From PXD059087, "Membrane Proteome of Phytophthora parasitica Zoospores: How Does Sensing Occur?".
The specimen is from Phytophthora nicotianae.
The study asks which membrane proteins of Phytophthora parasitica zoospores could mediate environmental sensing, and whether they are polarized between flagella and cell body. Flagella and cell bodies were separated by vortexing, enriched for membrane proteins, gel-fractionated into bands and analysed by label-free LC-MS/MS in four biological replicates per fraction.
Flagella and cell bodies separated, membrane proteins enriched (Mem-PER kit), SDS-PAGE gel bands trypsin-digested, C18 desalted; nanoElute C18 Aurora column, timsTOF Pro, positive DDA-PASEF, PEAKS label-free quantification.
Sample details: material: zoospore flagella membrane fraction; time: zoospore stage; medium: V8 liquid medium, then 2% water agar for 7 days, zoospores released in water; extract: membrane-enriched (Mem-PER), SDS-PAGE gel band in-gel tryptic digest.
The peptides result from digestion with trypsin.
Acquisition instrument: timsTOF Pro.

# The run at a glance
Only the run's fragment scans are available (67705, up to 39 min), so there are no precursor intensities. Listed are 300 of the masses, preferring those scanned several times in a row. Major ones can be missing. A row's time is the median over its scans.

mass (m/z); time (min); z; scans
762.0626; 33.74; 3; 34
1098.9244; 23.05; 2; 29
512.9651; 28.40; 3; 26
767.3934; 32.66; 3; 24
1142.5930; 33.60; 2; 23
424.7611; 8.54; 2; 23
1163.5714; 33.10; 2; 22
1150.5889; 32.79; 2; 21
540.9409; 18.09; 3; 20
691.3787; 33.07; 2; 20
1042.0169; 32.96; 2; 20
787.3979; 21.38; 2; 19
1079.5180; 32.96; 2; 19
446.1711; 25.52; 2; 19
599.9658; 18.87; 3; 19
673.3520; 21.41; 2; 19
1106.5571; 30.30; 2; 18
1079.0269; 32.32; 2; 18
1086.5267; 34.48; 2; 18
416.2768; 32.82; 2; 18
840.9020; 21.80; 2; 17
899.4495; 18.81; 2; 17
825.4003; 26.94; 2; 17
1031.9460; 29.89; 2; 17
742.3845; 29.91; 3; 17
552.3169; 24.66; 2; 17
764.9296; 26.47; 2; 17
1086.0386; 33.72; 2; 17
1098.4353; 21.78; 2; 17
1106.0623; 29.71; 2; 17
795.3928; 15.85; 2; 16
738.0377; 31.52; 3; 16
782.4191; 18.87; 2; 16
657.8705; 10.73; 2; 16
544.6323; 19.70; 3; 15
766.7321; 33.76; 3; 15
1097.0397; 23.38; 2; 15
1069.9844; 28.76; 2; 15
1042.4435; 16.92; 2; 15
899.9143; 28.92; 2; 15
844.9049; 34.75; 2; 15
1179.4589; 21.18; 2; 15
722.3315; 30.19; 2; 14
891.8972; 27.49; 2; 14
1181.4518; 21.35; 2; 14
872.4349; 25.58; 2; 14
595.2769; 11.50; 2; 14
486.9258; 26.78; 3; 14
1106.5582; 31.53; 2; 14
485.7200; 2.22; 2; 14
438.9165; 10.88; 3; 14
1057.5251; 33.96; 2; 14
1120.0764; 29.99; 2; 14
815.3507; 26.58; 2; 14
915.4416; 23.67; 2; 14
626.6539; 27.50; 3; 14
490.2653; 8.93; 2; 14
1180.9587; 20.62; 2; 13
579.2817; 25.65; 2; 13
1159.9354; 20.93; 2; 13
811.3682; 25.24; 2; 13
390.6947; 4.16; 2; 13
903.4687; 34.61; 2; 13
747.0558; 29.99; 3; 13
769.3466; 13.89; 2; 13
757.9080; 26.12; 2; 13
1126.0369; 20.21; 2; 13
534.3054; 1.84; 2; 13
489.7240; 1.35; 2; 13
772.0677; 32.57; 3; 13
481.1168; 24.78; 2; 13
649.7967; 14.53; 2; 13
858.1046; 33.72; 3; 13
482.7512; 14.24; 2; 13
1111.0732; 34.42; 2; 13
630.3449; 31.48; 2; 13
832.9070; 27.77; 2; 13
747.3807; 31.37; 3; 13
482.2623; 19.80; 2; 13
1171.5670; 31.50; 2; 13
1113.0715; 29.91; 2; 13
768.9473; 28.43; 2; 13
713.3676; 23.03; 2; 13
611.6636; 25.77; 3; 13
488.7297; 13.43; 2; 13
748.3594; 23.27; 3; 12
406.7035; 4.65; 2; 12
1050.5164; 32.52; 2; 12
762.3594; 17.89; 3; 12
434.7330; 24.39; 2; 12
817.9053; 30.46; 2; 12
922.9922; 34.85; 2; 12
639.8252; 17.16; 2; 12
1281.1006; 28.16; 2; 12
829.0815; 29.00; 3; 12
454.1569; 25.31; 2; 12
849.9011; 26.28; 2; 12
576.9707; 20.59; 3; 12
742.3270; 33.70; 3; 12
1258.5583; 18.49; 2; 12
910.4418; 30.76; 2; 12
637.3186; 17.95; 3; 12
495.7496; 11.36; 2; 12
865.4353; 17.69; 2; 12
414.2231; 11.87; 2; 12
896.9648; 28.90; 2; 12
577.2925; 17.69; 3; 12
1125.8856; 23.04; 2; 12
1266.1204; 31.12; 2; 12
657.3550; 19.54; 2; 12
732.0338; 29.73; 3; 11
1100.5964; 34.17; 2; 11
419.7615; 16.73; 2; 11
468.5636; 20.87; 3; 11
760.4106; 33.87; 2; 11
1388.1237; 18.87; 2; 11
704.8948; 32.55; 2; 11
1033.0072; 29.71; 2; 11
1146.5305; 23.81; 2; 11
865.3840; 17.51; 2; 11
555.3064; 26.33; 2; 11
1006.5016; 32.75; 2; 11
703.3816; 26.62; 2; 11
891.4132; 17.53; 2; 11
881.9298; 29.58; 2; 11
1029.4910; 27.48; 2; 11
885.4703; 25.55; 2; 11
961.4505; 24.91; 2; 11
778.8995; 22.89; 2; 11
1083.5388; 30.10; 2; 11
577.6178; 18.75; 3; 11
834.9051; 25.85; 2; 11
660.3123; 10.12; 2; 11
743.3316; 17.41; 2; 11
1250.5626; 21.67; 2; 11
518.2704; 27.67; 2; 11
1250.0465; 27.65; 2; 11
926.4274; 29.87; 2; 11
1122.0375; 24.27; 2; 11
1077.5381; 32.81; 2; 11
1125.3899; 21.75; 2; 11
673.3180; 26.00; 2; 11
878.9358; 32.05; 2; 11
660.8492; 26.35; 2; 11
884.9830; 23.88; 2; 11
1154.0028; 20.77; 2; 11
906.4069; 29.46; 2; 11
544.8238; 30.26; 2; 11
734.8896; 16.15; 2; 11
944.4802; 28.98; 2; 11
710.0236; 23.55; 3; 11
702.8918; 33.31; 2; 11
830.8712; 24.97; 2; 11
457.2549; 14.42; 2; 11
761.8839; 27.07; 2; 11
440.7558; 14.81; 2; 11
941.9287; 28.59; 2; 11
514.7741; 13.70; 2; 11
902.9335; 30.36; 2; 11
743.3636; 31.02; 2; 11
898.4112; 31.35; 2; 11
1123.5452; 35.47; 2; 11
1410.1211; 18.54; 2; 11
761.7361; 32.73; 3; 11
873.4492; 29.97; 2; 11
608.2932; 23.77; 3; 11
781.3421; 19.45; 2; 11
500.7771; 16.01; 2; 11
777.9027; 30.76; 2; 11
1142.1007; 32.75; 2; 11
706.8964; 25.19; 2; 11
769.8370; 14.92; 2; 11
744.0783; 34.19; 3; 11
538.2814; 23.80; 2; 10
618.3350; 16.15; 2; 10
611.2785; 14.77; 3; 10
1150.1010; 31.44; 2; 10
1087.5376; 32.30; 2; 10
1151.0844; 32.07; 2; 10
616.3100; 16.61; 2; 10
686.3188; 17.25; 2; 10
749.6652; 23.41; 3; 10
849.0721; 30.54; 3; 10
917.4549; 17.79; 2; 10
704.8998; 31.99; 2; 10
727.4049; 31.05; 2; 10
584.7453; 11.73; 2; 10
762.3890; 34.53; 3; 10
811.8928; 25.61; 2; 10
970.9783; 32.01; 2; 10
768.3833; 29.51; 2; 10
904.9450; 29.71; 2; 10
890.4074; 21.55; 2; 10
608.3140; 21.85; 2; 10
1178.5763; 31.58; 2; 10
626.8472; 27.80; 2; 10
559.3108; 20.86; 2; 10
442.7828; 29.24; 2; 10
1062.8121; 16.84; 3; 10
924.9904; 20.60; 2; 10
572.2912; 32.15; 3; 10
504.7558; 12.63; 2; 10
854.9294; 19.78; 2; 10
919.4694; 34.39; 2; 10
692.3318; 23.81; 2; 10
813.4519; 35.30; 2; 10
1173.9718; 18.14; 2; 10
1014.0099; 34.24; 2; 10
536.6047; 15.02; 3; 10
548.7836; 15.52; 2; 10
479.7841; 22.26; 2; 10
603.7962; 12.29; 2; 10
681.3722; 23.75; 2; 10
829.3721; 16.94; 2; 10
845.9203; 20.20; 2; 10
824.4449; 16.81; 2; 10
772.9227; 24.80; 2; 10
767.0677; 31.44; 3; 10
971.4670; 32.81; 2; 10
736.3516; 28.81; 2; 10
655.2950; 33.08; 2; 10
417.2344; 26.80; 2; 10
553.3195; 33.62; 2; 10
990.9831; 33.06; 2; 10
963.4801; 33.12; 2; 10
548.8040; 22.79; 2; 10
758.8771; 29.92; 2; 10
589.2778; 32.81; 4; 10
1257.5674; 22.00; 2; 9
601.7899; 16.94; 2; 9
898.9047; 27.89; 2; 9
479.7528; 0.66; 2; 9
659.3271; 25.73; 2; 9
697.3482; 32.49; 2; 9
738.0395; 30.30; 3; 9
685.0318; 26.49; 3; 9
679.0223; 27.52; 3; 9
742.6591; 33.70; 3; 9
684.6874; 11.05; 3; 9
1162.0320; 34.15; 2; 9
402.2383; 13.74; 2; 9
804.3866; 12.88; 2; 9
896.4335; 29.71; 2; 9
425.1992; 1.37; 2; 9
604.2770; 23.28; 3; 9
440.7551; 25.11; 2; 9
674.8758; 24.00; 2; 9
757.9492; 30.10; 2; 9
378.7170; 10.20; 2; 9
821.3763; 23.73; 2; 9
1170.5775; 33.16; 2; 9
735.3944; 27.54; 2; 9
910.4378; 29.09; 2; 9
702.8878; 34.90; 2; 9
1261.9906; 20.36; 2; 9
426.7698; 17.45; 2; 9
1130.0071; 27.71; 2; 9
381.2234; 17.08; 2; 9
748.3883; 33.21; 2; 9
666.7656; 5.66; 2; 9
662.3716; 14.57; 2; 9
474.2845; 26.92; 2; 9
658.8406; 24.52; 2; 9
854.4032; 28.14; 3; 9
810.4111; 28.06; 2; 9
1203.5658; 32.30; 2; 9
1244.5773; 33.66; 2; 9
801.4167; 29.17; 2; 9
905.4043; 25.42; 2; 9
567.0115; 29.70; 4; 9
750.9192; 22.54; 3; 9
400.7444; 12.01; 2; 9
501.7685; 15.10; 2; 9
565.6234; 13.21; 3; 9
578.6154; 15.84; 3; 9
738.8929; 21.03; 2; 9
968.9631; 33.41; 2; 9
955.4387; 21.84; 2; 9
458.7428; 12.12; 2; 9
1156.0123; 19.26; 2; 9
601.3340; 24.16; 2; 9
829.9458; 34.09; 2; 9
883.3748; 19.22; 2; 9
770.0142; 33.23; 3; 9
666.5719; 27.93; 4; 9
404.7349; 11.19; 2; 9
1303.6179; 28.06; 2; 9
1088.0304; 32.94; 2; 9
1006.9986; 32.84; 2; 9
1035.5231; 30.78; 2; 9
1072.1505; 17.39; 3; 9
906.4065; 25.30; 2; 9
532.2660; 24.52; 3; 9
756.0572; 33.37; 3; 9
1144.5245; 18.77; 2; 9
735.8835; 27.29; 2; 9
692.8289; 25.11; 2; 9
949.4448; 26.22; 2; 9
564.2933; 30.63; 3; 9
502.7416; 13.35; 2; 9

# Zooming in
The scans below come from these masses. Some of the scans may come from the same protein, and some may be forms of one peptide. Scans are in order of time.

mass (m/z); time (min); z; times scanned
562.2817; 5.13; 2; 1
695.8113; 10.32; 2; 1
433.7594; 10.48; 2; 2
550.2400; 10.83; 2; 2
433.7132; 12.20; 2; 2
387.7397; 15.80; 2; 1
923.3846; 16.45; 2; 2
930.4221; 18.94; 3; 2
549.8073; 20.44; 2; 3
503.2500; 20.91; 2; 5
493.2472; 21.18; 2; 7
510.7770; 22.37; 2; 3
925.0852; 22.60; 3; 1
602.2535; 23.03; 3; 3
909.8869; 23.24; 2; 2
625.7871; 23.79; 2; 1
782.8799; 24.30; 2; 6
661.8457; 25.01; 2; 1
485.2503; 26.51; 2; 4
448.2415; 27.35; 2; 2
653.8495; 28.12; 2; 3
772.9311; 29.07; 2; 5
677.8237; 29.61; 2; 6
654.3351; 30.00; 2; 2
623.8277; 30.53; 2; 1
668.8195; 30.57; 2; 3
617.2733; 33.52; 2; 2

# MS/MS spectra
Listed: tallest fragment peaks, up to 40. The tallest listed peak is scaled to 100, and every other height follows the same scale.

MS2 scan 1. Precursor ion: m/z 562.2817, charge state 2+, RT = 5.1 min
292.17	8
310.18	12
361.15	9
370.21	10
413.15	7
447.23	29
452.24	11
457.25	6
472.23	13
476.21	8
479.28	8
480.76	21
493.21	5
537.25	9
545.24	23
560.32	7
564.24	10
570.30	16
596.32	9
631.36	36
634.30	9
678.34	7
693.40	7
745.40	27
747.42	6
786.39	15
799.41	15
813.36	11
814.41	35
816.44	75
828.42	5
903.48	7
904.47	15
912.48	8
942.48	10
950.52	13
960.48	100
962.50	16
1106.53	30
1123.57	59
Suggested sequence: YGSANALHYK
How sure: confident, 99%
Source protein: Long-chain-fatty-acid--CoA ligase ACSBG2 (AM587_10016244, W2M584)
Fragment annotation: 310.18 is y2; 447.23 is y3; 560.32 is y4; 631.36 is y5; 745.40 is y6; 816.44 is y7; 903.48 is y8; 452.24 is y8++; 960.48 is y9; 480.76 is y9++; 493.21 is b5; 564.24 is b6; 799.41 is y7-NH3; 942.48 is y9-H2O; 472.23 is y9-NH3++; 361.15 is b4-H2O; 370.21 is internal-ANAL

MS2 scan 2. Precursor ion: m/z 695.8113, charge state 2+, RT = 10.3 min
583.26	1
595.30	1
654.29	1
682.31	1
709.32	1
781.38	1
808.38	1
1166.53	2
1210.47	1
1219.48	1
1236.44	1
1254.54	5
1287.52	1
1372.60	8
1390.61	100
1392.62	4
Suggested sequence: HSDSGVVVC(+57.02)DGMK
How sure: probable, 90%
Source protein: Long-chain-fatty-acid--CoA ligase ACSBG2 (AM587_10016244, W2M584)
Fragment annotation: 709.32 is y6; 808.38 is y7; 1166.53 is y11; 583.26 is b6; 682.31 is b7; 781.38 is b8; 1390.61 is prec

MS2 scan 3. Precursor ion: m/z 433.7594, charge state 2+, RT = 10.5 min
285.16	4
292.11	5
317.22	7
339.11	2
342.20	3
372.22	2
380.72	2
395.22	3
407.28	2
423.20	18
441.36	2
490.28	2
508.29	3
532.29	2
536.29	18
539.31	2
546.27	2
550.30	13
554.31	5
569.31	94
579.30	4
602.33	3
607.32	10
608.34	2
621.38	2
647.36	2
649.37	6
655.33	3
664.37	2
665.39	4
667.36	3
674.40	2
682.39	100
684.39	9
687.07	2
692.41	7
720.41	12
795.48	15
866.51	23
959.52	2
Suggested sequence: ALIHDGLK
How sure: probable, 95%
Source protein: 40S ribosomal protein S12 (AM587_10014103, W2GCA4)
Fragment annotation: 317.22 is y3; 569.31 is y5; 285.16 is y5++; 682.39 is y6; 795.48 is y7; 550.30 is b5; 607.32 is b6; 720.41 is b7; 664.37 is y6-H2O; 532.29 is b5-H2O; 692.41 is a7; 866.51 is prec; 423.20 is internal-IHDG

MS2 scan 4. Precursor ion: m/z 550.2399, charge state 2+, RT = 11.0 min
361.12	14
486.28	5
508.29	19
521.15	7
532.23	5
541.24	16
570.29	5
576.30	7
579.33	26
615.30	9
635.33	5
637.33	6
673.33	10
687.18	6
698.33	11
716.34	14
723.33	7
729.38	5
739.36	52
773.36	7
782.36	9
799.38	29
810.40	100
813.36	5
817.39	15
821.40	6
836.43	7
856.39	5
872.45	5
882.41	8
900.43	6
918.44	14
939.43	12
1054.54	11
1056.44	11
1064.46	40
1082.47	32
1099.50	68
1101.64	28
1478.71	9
Suggested sequence: C(+57.02)EAC(+57.02)AGLYR
How sure: confident, 99%
Source protein: Peptidase A1 domain-containing protein (L917_04249, W2LMS3)
Fragment annotation: 508.29 is y4; 579.33 is y5; 739.36 is y6; 810.40 is y7; 939.43 is y8; 361.12 is b3; 521.15 is b4; 541.24 is prec-H2O++

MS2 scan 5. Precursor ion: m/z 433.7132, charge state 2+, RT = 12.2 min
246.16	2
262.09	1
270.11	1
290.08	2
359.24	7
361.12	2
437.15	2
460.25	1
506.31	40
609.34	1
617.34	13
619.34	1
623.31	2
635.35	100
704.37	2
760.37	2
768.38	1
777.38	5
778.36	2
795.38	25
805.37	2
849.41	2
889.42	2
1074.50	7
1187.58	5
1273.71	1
Suggested sequence: AC(+57.02)EFIAR
How sure: confident, 99%
Source protein: Long-chain-fatty-acid--CoA ligase ACSBG2 (AM587_10016244, W2M584)
Fragment annotation: 246.16 is y2; 359.24 is y3; 506.31 is y4; 635.35 is y5; 795.38 is y6; 361.12 is b3; 617.34 is y5-H2O; 777.38 is y6-H2O; 778.36 is y6-NH3; 290.08 is internal-C(+57.02)E; 437.15 is internal-C(+57.02)EF
Likely also present: IIGQEHYDVAR (3+, m/z 434.23): 460.25 is y4; 623.31 is y5; 760.37 is y6; 889.42 is y7; 1074.50 is y9; 1187.58 is y10

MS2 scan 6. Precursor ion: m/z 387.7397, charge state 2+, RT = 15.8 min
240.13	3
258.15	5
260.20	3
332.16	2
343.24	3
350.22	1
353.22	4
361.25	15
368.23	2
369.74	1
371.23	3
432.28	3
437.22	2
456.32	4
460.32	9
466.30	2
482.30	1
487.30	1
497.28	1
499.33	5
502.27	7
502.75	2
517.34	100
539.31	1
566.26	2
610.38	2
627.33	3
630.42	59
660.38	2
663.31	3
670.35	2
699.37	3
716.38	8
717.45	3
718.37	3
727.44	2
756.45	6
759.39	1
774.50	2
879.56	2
Suggested sequence: GSLGVTLK
How sure: confident, 99%
Source protein: Long-chain-fatty-acid--CoA ligase ACSBG2 (AM587_10016244, W2M584)
Fragment annotation: 260.20 is y2; 361.25 is y3; 460.32 is y4; 517.34 is y5; 630.42 is y6; 717.45 is y7; 258.15 is b3; 343.24 is y3-H2O; 499.33 is y5-H2O; 240.13 is b3-H2O; 497.28 is b6-H2O; 371.23 is internal-LGVT

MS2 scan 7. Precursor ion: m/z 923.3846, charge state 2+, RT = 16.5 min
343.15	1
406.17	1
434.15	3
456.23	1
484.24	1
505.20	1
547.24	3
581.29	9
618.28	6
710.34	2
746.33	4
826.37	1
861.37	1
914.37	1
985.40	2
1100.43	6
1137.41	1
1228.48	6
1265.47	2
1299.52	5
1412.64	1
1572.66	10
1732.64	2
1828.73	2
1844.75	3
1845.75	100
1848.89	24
Suggested sequence: LC(+57.02)C(+57.02)LAQDC(+57.02)DEPSYSK
How sure: confident, 99%
Source protein: 40S ribosomal protein S12 (AM587_10014103, W2GCA4)
Fragment annotation: 484.24 is y4; 581.29 is y5; 710.34 is y6; 985.40 is y8; 1100.43 is y9; 1228.48 is y10; 1299.52 is y11; 1572.66 is y13; 1732.64 is y14; 434.15 is b3; 547.24 is b4; 618.28 is b5; 746.33 is b6; 861.37 is b7; 1265.47 is b10; 406.17 is a3; 914.37 is prec-H2O++; 1845.75 is prec; 505.20 is internal-C(+57.02)C(+57.02)LA

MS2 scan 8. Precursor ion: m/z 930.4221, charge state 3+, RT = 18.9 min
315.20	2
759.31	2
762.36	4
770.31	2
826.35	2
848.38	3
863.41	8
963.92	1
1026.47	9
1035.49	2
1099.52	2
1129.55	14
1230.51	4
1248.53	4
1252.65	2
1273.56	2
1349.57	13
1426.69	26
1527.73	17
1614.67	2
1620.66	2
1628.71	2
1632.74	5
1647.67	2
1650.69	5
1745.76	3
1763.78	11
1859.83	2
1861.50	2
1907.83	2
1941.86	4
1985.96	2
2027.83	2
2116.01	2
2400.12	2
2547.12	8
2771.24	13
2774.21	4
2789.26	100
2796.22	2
Suggested sequence: EIM(+15.99)DSQKPGNC(+57.02)C(+57.02)TLIYTSGTTGDPK
How sure: probable, 90%
Source protein: Long-chain-fatty-acid--CoA ligase ACSBG2 (AM587_10016244, W2M584)
Fragment annotation: 762.36 is y8; 863.41 is y9; 1026.47 is y10; 1252.65 is y12; 1941.86 is y18; 1035.49 is y19++; 1099.52 is y20++; 2400.12 is y22; 2547.12 is y23; 848.38 is b7; 1650.69 is b14; 1763.78 is b15; 963.92 is b16++; 1273.56 is b23++; 1745.76 is b15-H2O; 2789.26 is prec

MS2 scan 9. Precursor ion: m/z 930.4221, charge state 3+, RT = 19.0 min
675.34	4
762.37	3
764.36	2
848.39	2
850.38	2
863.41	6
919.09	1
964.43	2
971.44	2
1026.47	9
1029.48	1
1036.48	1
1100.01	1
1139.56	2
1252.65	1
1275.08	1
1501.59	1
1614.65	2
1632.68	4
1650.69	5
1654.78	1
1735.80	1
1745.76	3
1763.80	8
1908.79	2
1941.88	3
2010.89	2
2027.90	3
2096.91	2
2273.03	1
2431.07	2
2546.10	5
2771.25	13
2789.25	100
Same precursor as scan 8 and at about the same time. Shared peaks include scan 8's b7, b14, b15, y8, y9, y10, y12 and y18.
Suggested sequence: EIM(+15.99)DSQKPGNC(+57.02)C(+57.02)TLIYTSGTTGDPK
How sure: probable, 90%
Source protein: Long-chain-fatty-acid--CoA ligase ACSBG2 (AM587_10016244, W2M584)
Fragment annotation: 675.34 is y7; 762.37 is y8; 863.41 is y9; 1026.47 is y10; 1139.56 is y11; 1252.65 is y12; 1941.88 is y18; 971.44 is y18++; 848.39 is b7; 1650.69 is b14; 1763.80 is b15; 2027.90 is b17; 2273.03 is b20; 2431.07 is b22; 2546.10 is b23; 1632.68 is b14-H2O; 1745.76 is b15-H2O; 2010.89 is b17-NH3; 2096.91 is b18-H2O; 1735.80 is a15; 2789.25 is prec

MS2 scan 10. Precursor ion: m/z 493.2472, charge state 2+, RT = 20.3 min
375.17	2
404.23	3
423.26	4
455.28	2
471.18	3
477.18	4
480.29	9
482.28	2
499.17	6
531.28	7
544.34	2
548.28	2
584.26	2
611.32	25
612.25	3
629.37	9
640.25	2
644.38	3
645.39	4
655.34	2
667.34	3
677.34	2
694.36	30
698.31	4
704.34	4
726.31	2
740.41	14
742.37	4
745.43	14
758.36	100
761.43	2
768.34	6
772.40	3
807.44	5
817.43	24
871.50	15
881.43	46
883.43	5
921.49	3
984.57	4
Suggested sequence: NIM(+15.99)MGYLK
How sure: probable, 95%
Source protein: Long-chain-fatty-acid--CoA ligase ACSBG2 (AM587_10016244, W2M584)
Fragment annotation: 423.26 is y3; 480.29 is y4; 611.32 is y5; 758.36 is y6; 375.17 is b3; 694.36 is y6-CH4SO; 807.44 is y7-CH4SO; 499.17 is internal-M(+15.99)MGY

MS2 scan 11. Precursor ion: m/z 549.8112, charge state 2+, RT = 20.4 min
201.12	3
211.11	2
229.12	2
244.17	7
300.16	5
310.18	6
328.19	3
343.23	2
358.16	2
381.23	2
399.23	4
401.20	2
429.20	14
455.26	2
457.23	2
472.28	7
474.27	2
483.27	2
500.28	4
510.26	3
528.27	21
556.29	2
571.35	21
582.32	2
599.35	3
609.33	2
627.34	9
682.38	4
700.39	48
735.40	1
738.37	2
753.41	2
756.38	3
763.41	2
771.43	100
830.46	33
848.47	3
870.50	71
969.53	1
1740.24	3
Suggested sequence: EVVAEVEVPK
How sure: confident, 99%
Source protein: 40S ribosomal protein S12 (AM587_10014103, W2GCA4)
Fragment annotation: 244.17 is y2; 472.28 is y4; 571.35 is y5; 700.39 is y6; 771.43 is y7; 870.50 is y8; 229.12 is b2; 328.19 is b3; 528.27 is b5; 627.34 is b6; 756.38 is b7; 455.26 is y4-NH3; 682.38 is y6-H2O; 753.41 is y7-H2O; 310.18 is b3-H2O; 510.26 is b5-H2O; 609.33 is b6-H2O; 738.37 is b7-H2O; 201.12 is a2; 300.16 is internal-VAE; 358.16 is internal-EVE; 457.23 is internal-EVEV

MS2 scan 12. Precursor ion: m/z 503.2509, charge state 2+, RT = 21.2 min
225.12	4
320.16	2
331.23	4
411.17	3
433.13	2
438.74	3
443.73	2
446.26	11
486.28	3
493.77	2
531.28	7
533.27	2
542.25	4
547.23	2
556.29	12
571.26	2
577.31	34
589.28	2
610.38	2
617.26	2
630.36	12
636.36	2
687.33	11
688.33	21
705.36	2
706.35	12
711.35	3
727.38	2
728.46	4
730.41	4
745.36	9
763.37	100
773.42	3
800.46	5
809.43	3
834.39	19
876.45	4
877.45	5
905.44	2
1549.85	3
Suggested sequence: ELGEMDALK
How sure: confident, 99%
Source protein: 40S ribosomal protein S12 (AM587_10014103, W2GCA4)
Fragment annotation: 331.23 is y3; 446.26 is y4; 577.31 is y5; 706.35 is y6; 763.37 is y7; 876.45 is y8; 688.33 is y6-H2O; 745.36 is y7-H2O; 225.12 is b2-H2O

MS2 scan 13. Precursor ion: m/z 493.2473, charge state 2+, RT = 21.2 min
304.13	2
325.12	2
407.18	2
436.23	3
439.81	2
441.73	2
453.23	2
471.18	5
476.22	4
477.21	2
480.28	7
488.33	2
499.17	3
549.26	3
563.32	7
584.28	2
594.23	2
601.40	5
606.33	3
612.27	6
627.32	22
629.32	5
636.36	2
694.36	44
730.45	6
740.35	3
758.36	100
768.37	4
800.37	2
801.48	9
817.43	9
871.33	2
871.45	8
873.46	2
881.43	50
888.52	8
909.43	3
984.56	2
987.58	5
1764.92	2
Suggested sequence: NIMM(+15.99)GYLK
How sure: confident, 99%
Source protein: Long-chain-fatty-acid--CoA ligase ACSBG2 (AM587_10016244, W2M584)
Fragment annotation: 480.28 is y4; 627.32 is y5; 758.36 is y6; 871.45 is y7; 436.23 is y7++; 563.32 is y5-CH4SO; 694.36 is y6-CH4SO; 499.17 is internal-MM(+15.99)GY

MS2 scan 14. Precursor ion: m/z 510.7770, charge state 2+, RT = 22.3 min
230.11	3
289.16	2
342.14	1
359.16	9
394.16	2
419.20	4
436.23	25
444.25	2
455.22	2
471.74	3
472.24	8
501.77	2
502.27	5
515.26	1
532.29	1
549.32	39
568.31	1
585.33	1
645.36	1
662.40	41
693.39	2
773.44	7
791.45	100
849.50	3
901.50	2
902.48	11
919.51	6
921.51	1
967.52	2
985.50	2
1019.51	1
Suggested sequence: TQELIFGGR
How sure: confident, 99%
Source protein: Long-chain-fatty-acid--CoA ligase ACSBG2 (AM587_10016244, W2M584)
Fragment annotation: 289.16 is y3; 436.23 is y4; 549.32 is y5; 662.40 is y6; 791.45 is y7; 919.51 is y8; 230.11 is b2; 359.16 is b3; 472.24 is b4; 585.33 is b5; 419.20 is y4-NH3; 532.29 is y5-NH3; 773.44 is y7-H2O; 901.50 is y8-H2O; 902.48 is y8-NH3; 342.14 is b3-NH3; 455.22 is b4-NH3; 444.25 is a4; 501.77 is prec-H2O++; 502.27 is prec-NH3++

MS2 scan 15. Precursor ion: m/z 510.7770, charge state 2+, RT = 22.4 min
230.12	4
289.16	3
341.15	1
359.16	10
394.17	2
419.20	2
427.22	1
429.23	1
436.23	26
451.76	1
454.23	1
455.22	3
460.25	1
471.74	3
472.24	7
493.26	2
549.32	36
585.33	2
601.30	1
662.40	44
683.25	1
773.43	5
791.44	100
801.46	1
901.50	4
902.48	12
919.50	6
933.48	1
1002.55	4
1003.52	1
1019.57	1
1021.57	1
Same precursor as scan 14 and at about the same time. The peaks in common include that scan's b4, b5, y3, y4, y5, y6, y7 and y8.
Suggested sequence: TQELIFGGR
How sure: confident, 99%
Source protein: Long-chain-fatty-acid--CoA ligase ACSBG2 (AM587_10016244, W2M584)
Fragment annotation: 289.16 is y3; 436.23 is y4; 549.32 is y5; 662.40 is y6; 791.44 is y7; 919.50 is y8; 460.25 is y8++; 230.12 is b2; 359.16 is b3; 472.24 is b4; 585.33 is b5; 419.20 is y4-NH3; 773.43 is y7-H2O; 901.50 is y8-H2O; 902.48 is y8-NH3; 341.15 is b3-H2O; 454.23 is b4-H2O; 455.22 is b4-NH3

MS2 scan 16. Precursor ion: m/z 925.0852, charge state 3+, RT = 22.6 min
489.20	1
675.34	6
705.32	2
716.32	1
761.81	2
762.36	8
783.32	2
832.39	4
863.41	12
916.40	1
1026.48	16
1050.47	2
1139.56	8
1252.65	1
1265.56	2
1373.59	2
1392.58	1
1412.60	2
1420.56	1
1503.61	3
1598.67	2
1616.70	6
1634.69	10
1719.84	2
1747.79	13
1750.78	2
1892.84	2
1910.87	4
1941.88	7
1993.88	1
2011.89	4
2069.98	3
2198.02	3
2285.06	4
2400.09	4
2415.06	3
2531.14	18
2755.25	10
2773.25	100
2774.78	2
Compared with scan 8, the neutral mass is about 16.01 Da lighter. Recurring here: that scan's y8, y9, y10, y12, y18 and y22. Moved by the same mass, divided by the ion's charge: scan 8's b7 to 832.39, b14 to 1634.69, b15 to 1747.79, b23++ to 1265.56, y23 to 2531.14.
Suggested sequence: EIMDSQKPGNC(+57.02)C(+57.02)TLIYTSGTTGDPK
How sure: confident, 99%
Source protein: Long-chain-fatty-acid--CoA ligase ACSBG2 (AM587_10016244, W2M584)
Fragment annotation: 675.34 is y7; 762.36 is y8; 863.41 is y9; 1026.48 is y10; 1139.56 is y11; 1252.65 is y12; 1941.88 is y18; 2069.98 is y19; 2198.02 is y20; 2285.06 is y21; 2400.09 is y22; 2531.14 is y23; 489.20 is b4; 832.39 is b7; 1420.56 is b12; 1634.69 is b14; 1747.79 is b15; 1910.87 is b16; 2011.89 is b17; 2415.06 is b22; 1265.56 is b23++; 1503.61 is b13-H2O; 1616.70 is b14-H2O; 1892.84 is b16-H2O; 1993.88 is b17-H2O; 1392.58 is a12; 2773.25 is prec

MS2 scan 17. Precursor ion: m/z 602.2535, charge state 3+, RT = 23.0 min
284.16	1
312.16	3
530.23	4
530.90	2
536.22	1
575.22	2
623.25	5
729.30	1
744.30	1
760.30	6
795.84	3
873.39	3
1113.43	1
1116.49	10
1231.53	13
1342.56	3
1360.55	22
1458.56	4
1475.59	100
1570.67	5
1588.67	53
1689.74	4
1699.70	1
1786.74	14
Suggested sequence: DTIDEDGWLHSGDC(+57.02)GK
How sure: confident, 99%
Source protein: Long-chain-fatty-acid--CoA ligase ACSBG2 (AM587_10016244, W2M584)
Fragment annotation: 536.22 is y5; 623.25 is y6; 760.30 is y7; 873.39 is y8; 1116.49 is y10; 1231.53 is y11; 1360.55 is y12; 1475.59 is y13; 1588.67 is y14; 530.23 is y14+++; 1689.74 is y15; 1342.56 is y12-H2O; 1458.56 is y13-NH3; 729.30 is y13-H2O++; 1570.67 is y14-H2O; 312.16 is b3-H2O

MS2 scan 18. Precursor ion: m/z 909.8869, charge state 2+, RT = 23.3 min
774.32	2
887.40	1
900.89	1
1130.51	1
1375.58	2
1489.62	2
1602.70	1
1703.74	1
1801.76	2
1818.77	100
Suggested sequence: DTIDEDGWLHSGDC(+71.04)GK
How sure: unlikely, 35%
Source protein: Long-chain-fatty-acid--CoA ligase ACSBG2 (AM587_10016244, W2M584), if the peptide is right
Fragment annotation: 774.32 is y7; 887.40 is y8; 1130.51 is y10; 1489.62 is y13; 1602.70 is y14; 1703.74 is y15; 900.89 is prec-H2O++; 1818.77 is prec

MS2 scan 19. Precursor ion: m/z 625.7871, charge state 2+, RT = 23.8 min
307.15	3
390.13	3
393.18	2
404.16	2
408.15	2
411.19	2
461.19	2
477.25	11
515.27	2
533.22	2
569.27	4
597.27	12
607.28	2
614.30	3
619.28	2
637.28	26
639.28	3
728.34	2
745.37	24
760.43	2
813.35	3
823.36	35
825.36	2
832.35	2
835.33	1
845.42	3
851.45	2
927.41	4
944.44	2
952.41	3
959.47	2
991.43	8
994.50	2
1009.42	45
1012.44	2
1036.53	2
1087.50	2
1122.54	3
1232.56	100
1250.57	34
Suggested sequence: QLGEWC(+57.02)GLC(+57.02)K
How sure: confident, 99%
Source protein: 40S ribosomal protein S12 (AM587_10014103, W2GCA4)
Fragment annotation: 307.15 is y2; 477.25 is y4; 637.28 is y5; 823.36 is y6; 952.41 is y7; 1009.42 is y8; 1122.54 is y9; 614.30 is b5; 944.44 is b8; 991.43 is y8-H2O; 411.19 is b4-NH3; 597.27 is b5-NH3; 813.35 is b7-H2O; 927.41 is b8-NH3; 1250.57 is prec

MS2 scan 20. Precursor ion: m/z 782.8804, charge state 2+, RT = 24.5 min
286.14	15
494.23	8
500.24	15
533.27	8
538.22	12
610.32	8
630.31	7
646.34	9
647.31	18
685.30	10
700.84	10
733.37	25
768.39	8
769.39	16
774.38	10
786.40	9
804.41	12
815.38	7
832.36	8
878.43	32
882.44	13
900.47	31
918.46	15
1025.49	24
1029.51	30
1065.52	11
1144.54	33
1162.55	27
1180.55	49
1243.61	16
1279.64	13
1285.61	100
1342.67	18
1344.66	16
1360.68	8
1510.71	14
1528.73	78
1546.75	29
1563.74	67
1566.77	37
Suggested sequence: not identified

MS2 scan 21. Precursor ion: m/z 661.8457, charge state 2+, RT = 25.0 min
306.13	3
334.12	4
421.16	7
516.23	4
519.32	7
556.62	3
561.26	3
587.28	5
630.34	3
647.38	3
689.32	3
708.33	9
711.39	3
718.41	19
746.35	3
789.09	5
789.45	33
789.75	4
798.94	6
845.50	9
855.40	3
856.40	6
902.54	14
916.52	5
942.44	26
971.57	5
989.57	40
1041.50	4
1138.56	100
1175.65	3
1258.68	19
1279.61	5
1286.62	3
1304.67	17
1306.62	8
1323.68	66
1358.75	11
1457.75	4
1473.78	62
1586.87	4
Suggested sequence: M(+15.99)WSIAAQTTGIK
How sure: confident, 99%
Source protein: Long-chain-fatty-acid--CoA ligase ACSBG2 (AM587_10016244, W2M584)
Fragment annotation: 519.32 is y5; 647.38 is y6; 718.41 is y7; 789.45 is y8; 902.54 is y9; 989.57 is y10; 1175.65 is y11; 334.12 is b2; 421.16 is b3; 630.34 is y6-NH3; 971.57 is y10-H2O; 516.23 is b4-H2O; 306.13 is a2

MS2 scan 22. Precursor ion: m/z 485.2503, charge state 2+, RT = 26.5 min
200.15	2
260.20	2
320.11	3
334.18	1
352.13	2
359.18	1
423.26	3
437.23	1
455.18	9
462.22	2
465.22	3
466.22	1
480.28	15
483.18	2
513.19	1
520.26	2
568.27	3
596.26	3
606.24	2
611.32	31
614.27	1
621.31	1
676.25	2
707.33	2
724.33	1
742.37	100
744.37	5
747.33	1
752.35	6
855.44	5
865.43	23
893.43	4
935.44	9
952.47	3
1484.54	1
Relative to scan 10, the neutral mass is about 15.99 Da lighter. The peaks in common include scan 10's y3, y4 and y5. Moved by the same mass: scan 10's y6 to 742.37.
Suggested sequence: NIMMGYLK
How sure: confident, 99%
Source protein: Long-chain-fatty-acid--CoA ligase ACSBG2 (AM587_10016244, W2M584)
Fragment annotation: 260.20 is y2; 423.26 is y3; 480.28 is y4; 611.32 is y5; 742.37 is y6; 855.44 is y7; 320.11 is internal-MMG; 334.18 is internal-GYL; 352.13 is internal-MGY

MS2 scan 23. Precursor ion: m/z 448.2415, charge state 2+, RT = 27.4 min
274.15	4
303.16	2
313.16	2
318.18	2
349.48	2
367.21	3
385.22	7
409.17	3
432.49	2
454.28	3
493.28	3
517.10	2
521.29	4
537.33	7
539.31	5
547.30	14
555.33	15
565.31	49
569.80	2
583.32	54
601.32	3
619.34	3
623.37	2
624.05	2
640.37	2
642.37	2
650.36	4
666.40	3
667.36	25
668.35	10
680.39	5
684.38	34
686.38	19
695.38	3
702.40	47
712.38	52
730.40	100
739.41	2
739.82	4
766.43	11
Suggested sequence: EVRPTFF
How sure: confident, 99%
Source protein: Long-chain-fatty-acid--CoA ligase ACSBG2 (AM587_10016244, W2M584)
Fragment annotation: 313.16 is y2; 667.36 is y5; 766.43 is y6; 385.22 is b3; 583.32 is b5; 730.40 is b6; 367.21 is b3-H2O; 565.31 is b5-H2O; 712.38 is b6-H2O; 555.33 is a5; 702.40 is a6; 454.28 is internal-VRPT

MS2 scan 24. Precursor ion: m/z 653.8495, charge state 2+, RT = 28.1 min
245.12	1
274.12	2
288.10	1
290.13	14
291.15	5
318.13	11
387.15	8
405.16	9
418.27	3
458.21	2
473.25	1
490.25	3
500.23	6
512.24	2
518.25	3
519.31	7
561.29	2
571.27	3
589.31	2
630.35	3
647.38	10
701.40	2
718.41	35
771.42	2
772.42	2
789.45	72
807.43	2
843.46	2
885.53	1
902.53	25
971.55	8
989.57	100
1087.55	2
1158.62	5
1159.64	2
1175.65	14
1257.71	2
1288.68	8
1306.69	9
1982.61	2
Compared with scan 21, the neutral mass is about 15.99 Da lighter. Recurring here: scan 21's y5, y6, y7, y8, y9, y10 and y11. Shifted by that mass: scan 21's b2 to 318.13, b3 to 405.16.
Suggested sequence: MWSIAAQTTGIK
How sure: confident, 99%
Source protein: Long-chain-fatty-acid--CoA ligase ACSBG2 (AM587_10016244, W2M584)
Fragment annotation: 418.27 is y4; 519.31 is y5; 647.38 is y6; 718.41 is y7; 789.45 is y8; 902.53 is y9; 989.57 is y10; 1175.65 is y11; 318.13 is b2; 405.16 is b3; 518.25 is b4; 630.35 is y6-NH3; 772.42 is y8-NH3; 971.55 is y10-H2O; 1158.62 is y11-NH3; 387.15 is b3-H2O; 500.23 is b4-H2O; 571.27 is b5-H2O; 290.13 is a2; 490.25 is a4; 1306.69 is prec

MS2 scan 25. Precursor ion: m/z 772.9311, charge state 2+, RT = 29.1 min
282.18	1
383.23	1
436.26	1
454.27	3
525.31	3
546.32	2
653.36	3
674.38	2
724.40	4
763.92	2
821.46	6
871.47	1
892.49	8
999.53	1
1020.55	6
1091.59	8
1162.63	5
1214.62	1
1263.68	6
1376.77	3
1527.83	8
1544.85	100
Suggested sequence: PAITAAQAFQNTLAK
How sure: confident, 99%
Source protein: Long-chain-fatty-acid--CoA ligase ACSBG2 (AM587_10016244, W2M584)
Fragment annotation: 546.32 is y5; 674.38 is y6; 821.46 is y7; 892.49 is y8; 1020.55 is y9; 1091.59 is y10; 1162.63 is y11; 1263.68 is y12; 1376.77 is y13; 282.18 is b3; 383.23 is b4; 454.27 is b5; 525.31 is b6; 653.36 is b7; 724.40 is b8; 871.47 is b9; 999.53 is b10; 1214.62 is b12; 436.26 is b5-H2O; 763.92 is prec-H2O++; 1544.85 is prec

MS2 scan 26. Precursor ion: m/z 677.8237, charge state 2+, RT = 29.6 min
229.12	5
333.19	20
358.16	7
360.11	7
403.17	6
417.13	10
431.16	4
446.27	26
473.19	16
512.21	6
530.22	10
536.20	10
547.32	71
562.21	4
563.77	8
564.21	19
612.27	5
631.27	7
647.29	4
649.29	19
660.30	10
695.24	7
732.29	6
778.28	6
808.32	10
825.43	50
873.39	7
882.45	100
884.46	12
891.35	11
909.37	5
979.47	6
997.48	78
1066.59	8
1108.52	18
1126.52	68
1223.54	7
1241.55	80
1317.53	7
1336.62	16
Suggested sequence: IDEDGFMTITGR
How sure: confident, 99%
Source protein: Long-chain-fatty-acid--CoA ligase ACSBG2 (AM587_10016244, W2M584)
Fragment annotation: 333.19 is y3; 446.27 is y4; 547.32 is y5; 825.43 is y7; 882.45 is y8; 997.48 is y9; 1126.52 is y10; 563.77 is y10++; 1241.55 is y11; 229.12 is b2; 358.16 is b3; 473.19 is b4; 530.22 is b5; 808.32 is b7; 909.37 is b8; 979.47 is y9-H2O; 1108.52 is y10-H2O; 1223.54 is y11-H2O; 612.27 is y11-H2O++; 512.21 is b5-H2O; 891.35 is b8-H2O; 360.11 is internal-DED; 417.13 is internal-DEDG

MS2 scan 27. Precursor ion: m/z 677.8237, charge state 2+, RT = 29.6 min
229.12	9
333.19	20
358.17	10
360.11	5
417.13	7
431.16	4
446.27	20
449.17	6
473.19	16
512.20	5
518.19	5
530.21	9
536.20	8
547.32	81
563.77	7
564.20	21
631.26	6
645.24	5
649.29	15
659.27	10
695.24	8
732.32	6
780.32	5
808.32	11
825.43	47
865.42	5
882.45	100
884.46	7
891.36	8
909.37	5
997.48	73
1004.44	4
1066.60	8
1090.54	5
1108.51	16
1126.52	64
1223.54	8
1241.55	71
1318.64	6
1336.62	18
Same precursor as scan 26 and at about the same time. Recurring here: that scan's y4, y5, y7, y8, y9, y10, y10++ and y11.
Suggested sequence: IDEDGFMTITGR
How sure: confident, 99%
Source protein: Long-chain-fatty-acid--CoA ligase ACSBG2 (AM587_10016244, W2M584)
Fragment annotation: 333.19 is y3; 446.27 is y4; 547.32 is y5; 825.43 is y7; 882.45 is y8; 997.48 is y9; 1126.52 is y10; 563.77 is y10++; 1241.55 is y11; 229.12 is b2; 358.17 is b3; 473.19 is b4; 530.21 is b5; 808.32 is b7; 909.37 is b8; 865.42 is y8-NH3; 1108.51 is y10-H2O; 1223.54 is y11-H2O; 512.20 is b5-H2O; 659.27 is b6-H2O; 891.36 is b8-H2O; 1004.44 is b9-H2O; 780.32 is a7; 360.11 is internal-DED; 417.13 is internal-DEDG; 449.17 is internal-EDGF

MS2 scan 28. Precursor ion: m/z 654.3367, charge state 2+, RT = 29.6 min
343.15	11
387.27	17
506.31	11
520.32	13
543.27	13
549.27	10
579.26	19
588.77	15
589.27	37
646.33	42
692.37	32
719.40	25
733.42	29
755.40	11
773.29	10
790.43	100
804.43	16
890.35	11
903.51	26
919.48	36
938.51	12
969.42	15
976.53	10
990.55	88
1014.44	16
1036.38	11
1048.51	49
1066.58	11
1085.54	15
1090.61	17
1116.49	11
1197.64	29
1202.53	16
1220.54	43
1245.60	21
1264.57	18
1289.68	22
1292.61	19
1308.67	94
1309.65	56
Compared with scan 24, this peptide measures about 0.97 Da heavier. Shifted by that mass: that scan's y7 to 719.40, y8 to 790.43, y9 to 903.51, y10 to 990.55.
Suggested sequence: MWSIAAQ(+0.98)TTGIK
How sure: possible, 55%
Source protein: Long-chain-fatty-acid--CoA ligase ACSBG2 (AM587_10016244, W2M584), if the peptide is right
Fragment annotation: 719.40 is y7; 790.43 is y8; 903.51 is y9; 990.55 is y10

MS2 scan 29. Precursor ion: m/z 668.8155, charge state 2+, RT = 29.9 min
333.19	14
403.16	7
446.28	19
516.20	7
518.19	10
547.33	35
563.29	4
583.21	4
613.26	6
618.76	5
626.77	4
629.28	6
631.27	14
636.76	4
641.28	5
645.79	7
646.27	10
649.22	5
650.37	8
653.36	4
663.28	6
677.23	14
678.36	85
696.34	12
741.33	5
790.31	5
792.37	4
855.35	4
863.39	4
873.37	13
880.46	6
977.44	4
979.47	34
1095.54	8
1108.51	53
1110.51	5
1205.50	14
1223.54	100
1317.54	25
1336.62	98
Relative to scan 26, this peptide measures about 18.02 Da lighter. Shared peaks include that scan's y3, y4 and y5. Moved by the same mass: that scan's b7 to 790.31, y9 to 979.47, y10 to 1108.51, y11 to 1223.54.
Suggested sequence: IDED(-18.01)GFMTITGR
How sure: probable, 85%
Source protein: Long-chain-fatty-acid--CoA ligase ACSBG2 (AM587_10016244, W2M584)
Fragment annotation: 333.19 is y3; 446.28 is y4; 547.33 is y5; 678.36 is y6; 979.47 is y9; 1108.51 is y10; 1223.54 is y11; 790.31 is b7; 1336.62 is prec

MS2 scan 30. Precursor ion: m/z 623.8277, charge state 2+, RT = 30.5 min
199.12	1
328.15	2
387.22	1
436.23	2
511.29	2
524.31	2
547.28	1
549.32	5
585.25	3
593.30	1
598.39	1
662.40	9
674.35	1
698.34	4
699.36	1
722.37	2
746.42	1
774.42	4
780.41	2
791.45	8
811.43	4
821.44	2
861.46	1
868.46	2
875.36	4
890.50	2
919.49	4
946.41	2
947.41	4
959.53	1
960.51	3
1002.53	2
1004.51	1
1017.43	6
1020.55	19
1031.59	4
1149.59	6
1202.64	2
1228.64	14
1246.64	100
Relative to scan 14, this peptide measures about 226.10 Da heavier. Recurring here: that scan's y4, y5, y6, y7 and y8. Moved by the same mass: scan 14's b3 to 585.25 (b5 here), b4 to 698.34 (b6 here), b5 to 811.43 (b7 here).
Suggested sequence: PETQELIFGGR
How sure: confident, 99%
Source protein: Long-chain-fatty-acid--CoA ligase ACSBG2 (AM587_10016244, W2M584)
Fragment annotation: 436.23 is y4; 549.32 is y5; 662.40 is y6; 791.45 is y7; 919.49 is y8; 1020.55 is y9; 1149.59 is y10; 328.15 is b3; 585.25 is b5; 698.34 is b6; 811.43 is b7; 774.42 is y7-NH3; 387.22 is y7-H2O++; 1002.53 is y9-H2O; 1246.64 is prec

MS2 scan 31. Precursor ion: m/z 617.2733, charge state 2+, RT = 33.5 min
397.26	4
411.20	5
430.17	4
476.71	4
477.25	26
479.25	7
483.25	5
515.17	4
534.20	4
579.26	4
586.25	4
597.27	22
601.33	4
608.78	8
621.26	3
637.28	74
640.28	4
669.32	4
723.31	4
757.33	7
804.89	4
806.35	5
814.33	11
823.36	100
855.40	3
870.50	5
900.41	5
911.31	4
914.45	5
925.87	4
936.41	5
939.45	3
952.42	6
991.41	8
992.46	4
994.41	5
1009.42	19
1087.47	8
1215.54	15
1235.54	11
Against scan 19, the neutral mass is about 17.03 Da lighter. Recurring here: that scan's y4, y5, y6 and y8. Moved by the same mass: scan 19's b5 to 597.27.
Suggested sequence: (-17.03)-QLGEWC(+57.02)GLC(+57.02)K
How sure: confident, 99%
Source protein: 40S ribosomal protein S12 (AM587_10014103, W2GCA4)
Fragment annotation: 477.25 is y4; 637.28 is y5; 823.36 is y6; 476.71 is y7++; 1009.42 is y8; 597.27 is b5; 814.33 is b7; 991.41 is y8-H2O; 579.26 is b5-H2O

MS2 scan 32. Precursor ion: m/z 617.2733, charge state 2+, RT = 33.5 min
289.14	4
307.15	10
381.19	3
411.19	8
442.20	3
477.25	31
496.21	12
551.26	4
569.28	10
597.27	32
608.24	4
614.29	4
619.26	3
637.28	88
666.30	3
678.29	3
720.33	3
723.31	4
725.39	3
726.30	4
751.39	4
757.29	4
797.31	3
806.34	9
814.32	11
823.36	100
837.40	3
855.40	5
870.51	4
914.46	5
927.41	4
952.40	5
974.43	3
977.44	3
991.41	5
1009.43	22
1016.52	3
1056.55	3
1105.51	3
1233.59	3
The same precursor as scan 31 and at about the same time. Shared peaks include scan 31's b5, b7, y4, y5, y6 and y8.
Suggested sequence: (-17.03)-QLGEWC(+57.02)GLC(+57.02)K
How sure: confident, 99%
Source protein: 40S ribosomal protein S12 (AM587_10014103, W2GCA4)
Fragment annotation: 307.15 is y2; 477.25 is y4; 637.28 is y5; 823.36 is y6; 952.40 is y7; 1009.43 is y8; 411.19 is b4; 597.27 is b5; 757.29 is b6; 814.32 is b7; 927.41 is b8; 806.34 is y6-NH3; 991.41 is y8-H2O; 496.21 is y8-H2O++; 797.31 is b7-NH3; 569.28 is a5

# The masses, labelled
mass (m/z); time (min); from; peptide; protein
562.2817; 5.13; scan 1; YGSANALHYK; Long-chain-fatty-acid--CoA ligase ACSBG2 (W2M584)
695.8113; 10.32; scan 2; HSDSGVVVC(+57.02)DGMK; Long-chain-fatty-acid--CoA ligase ACSBG2 (W2M584)
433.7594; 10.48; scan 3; ALIHDGLK; 40S ribosomal protein S12 (W2GCA4)
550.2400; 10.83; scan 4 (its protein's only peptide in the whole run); C(+57.02)EAC(+57.02)AGLYR; Peptidase A1 domain-containing protein (W2LMS3) (rests on one peptide)
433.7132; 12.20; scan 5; AC(+57.02)EFIAR; Long-chain-fatty-acid--CoA ligase ACSBG2 (W2M584)
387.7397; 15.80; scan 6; GSLGVTLK; Long-chain-fatty-acid--CoA ligase ACSBG2 (W2M584)
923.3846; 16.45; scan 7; LC(+57.02)C(+57.02)LAQDC(+57.02)DEPSYSK; 40S ribosomal protein S12 (W2GCA4)
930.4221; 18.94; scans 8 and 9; EIM(+15.99)DSQKPGNC(+57.02)C(+57.02)TLIYTSGTTGDPK; Long-chain-fatty-acid--CoA ligase ACSBG2 (W2M584)
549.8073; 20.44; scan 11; EVVAEVEVPK; 40S ribosomal protein S12 (W2GCA4)
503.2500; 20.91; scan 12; ELGEMDALK; 40S ribosomal protein S12 (W2GCA4)
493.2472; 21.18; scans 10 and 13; NIMM(+15.99)GYLK; Long-chain-fatty-acid--CoA ligase ACSBG2 (W2M584)
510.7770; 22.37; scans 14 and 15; TQELIFGGR; Long-chain-fatty-acid--CoA ligase ACSBG2 (W2M584)
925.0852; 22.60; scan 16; EIMDSQKPGNC(+57.02)C(+57.02)TLIYTSGTTGDPK; Long-chain-fatty-acid--CoA ligase ACSBG2 (W2M584)
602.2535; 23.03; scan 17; DTIDEDGWLHSGDC(+57.02)GK; Long-chain-fatty-acid--CoA ligase ACSBG2 (W2M584)
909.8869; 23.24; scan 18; DTIDEDGWLHSGDC(+71.04)GK (only a guess); Long-chain-fatty-acid--CoA ligase ACSBG2 (W2M584), if the peptide is right
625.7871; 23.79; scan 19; QLGEWC(+57.02)GLC(+57.02)K; 40S ribosomal protein S12 (W2GCA4)
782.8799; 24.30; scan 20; unknown; -
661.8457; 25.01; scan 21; M(+15.99)WSIAAQTTGIK; Long-chain-fatty-acid--CoA ligase ACSBG2 (W2M584)
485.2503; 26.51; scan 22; NIMMGYLK; Long-chain-fatty-acid--CoA ligase ACSBG2 (W2M584)
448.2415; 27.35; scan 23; EVRPTFF; Long-chain-fatty-acid--CoA ligase ACSBG2 (W2M584)
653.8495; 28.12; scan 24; MWSIAAQTTGIK; Long-chain-fatty-acid--CoA ligase ACSBG2 (W2M584)
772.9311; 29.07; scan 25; PAITAAQAFQNTLAK; Long-chain-fatty-acid--CoA ligase ACSBG2 (W2M584)
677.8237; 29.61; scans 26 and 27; IDEDGFMTITGR; Long-chain-fatty-acid--CoA ligase ACSBG2 (W2M584)
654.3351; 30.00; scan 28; MWSIAAQ(+0.98)TTGIK (uncertain); Long-chain-fatty-acid--CoA ligase ACSBG2 (W2M584), if the peptide is right
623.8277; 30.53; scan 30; PETQELIFGGR; Long-chain-fatty-acid--CoA ligase ACSBG2 (W2M584)
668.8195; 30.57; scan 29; IDED(-18.01)GFMTITGR; Long-chain-fatty-acid--CoA ligase ACSBG2 (W2M584)
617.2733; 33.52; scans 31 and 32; (-17.03)-QLGEWC(+57.02)GLC(+57.02)K; 40S ribosomal protein S12 (W2GCA4)

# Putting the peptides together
- Scans 1, 2, 5, 6, 8, 9, 10, 13, 14, 15, 16, 17, 21, 22, 23, 24, 25, 26, 27, 29 and 30: 13 peptides of Long-chain-fatty-acid--CoA ligase ACSBG2 (AM587_10016244, W2M584). These scans cover residues 27-51, 121-140, 195-219, 289-303, 317-328, 442-460 and 467-494 of its 646 residues. Scans 18 and 28 may belong here too.
- Scans 3, 7, 11, 12, 19, 31 and 32: 5 peptides of 40S ribosomal protein S12 (AM587_10014103, W2GCA4). These scans cover residues 42-60, 66-73, 90-104 and 125-134 of its 175 residues.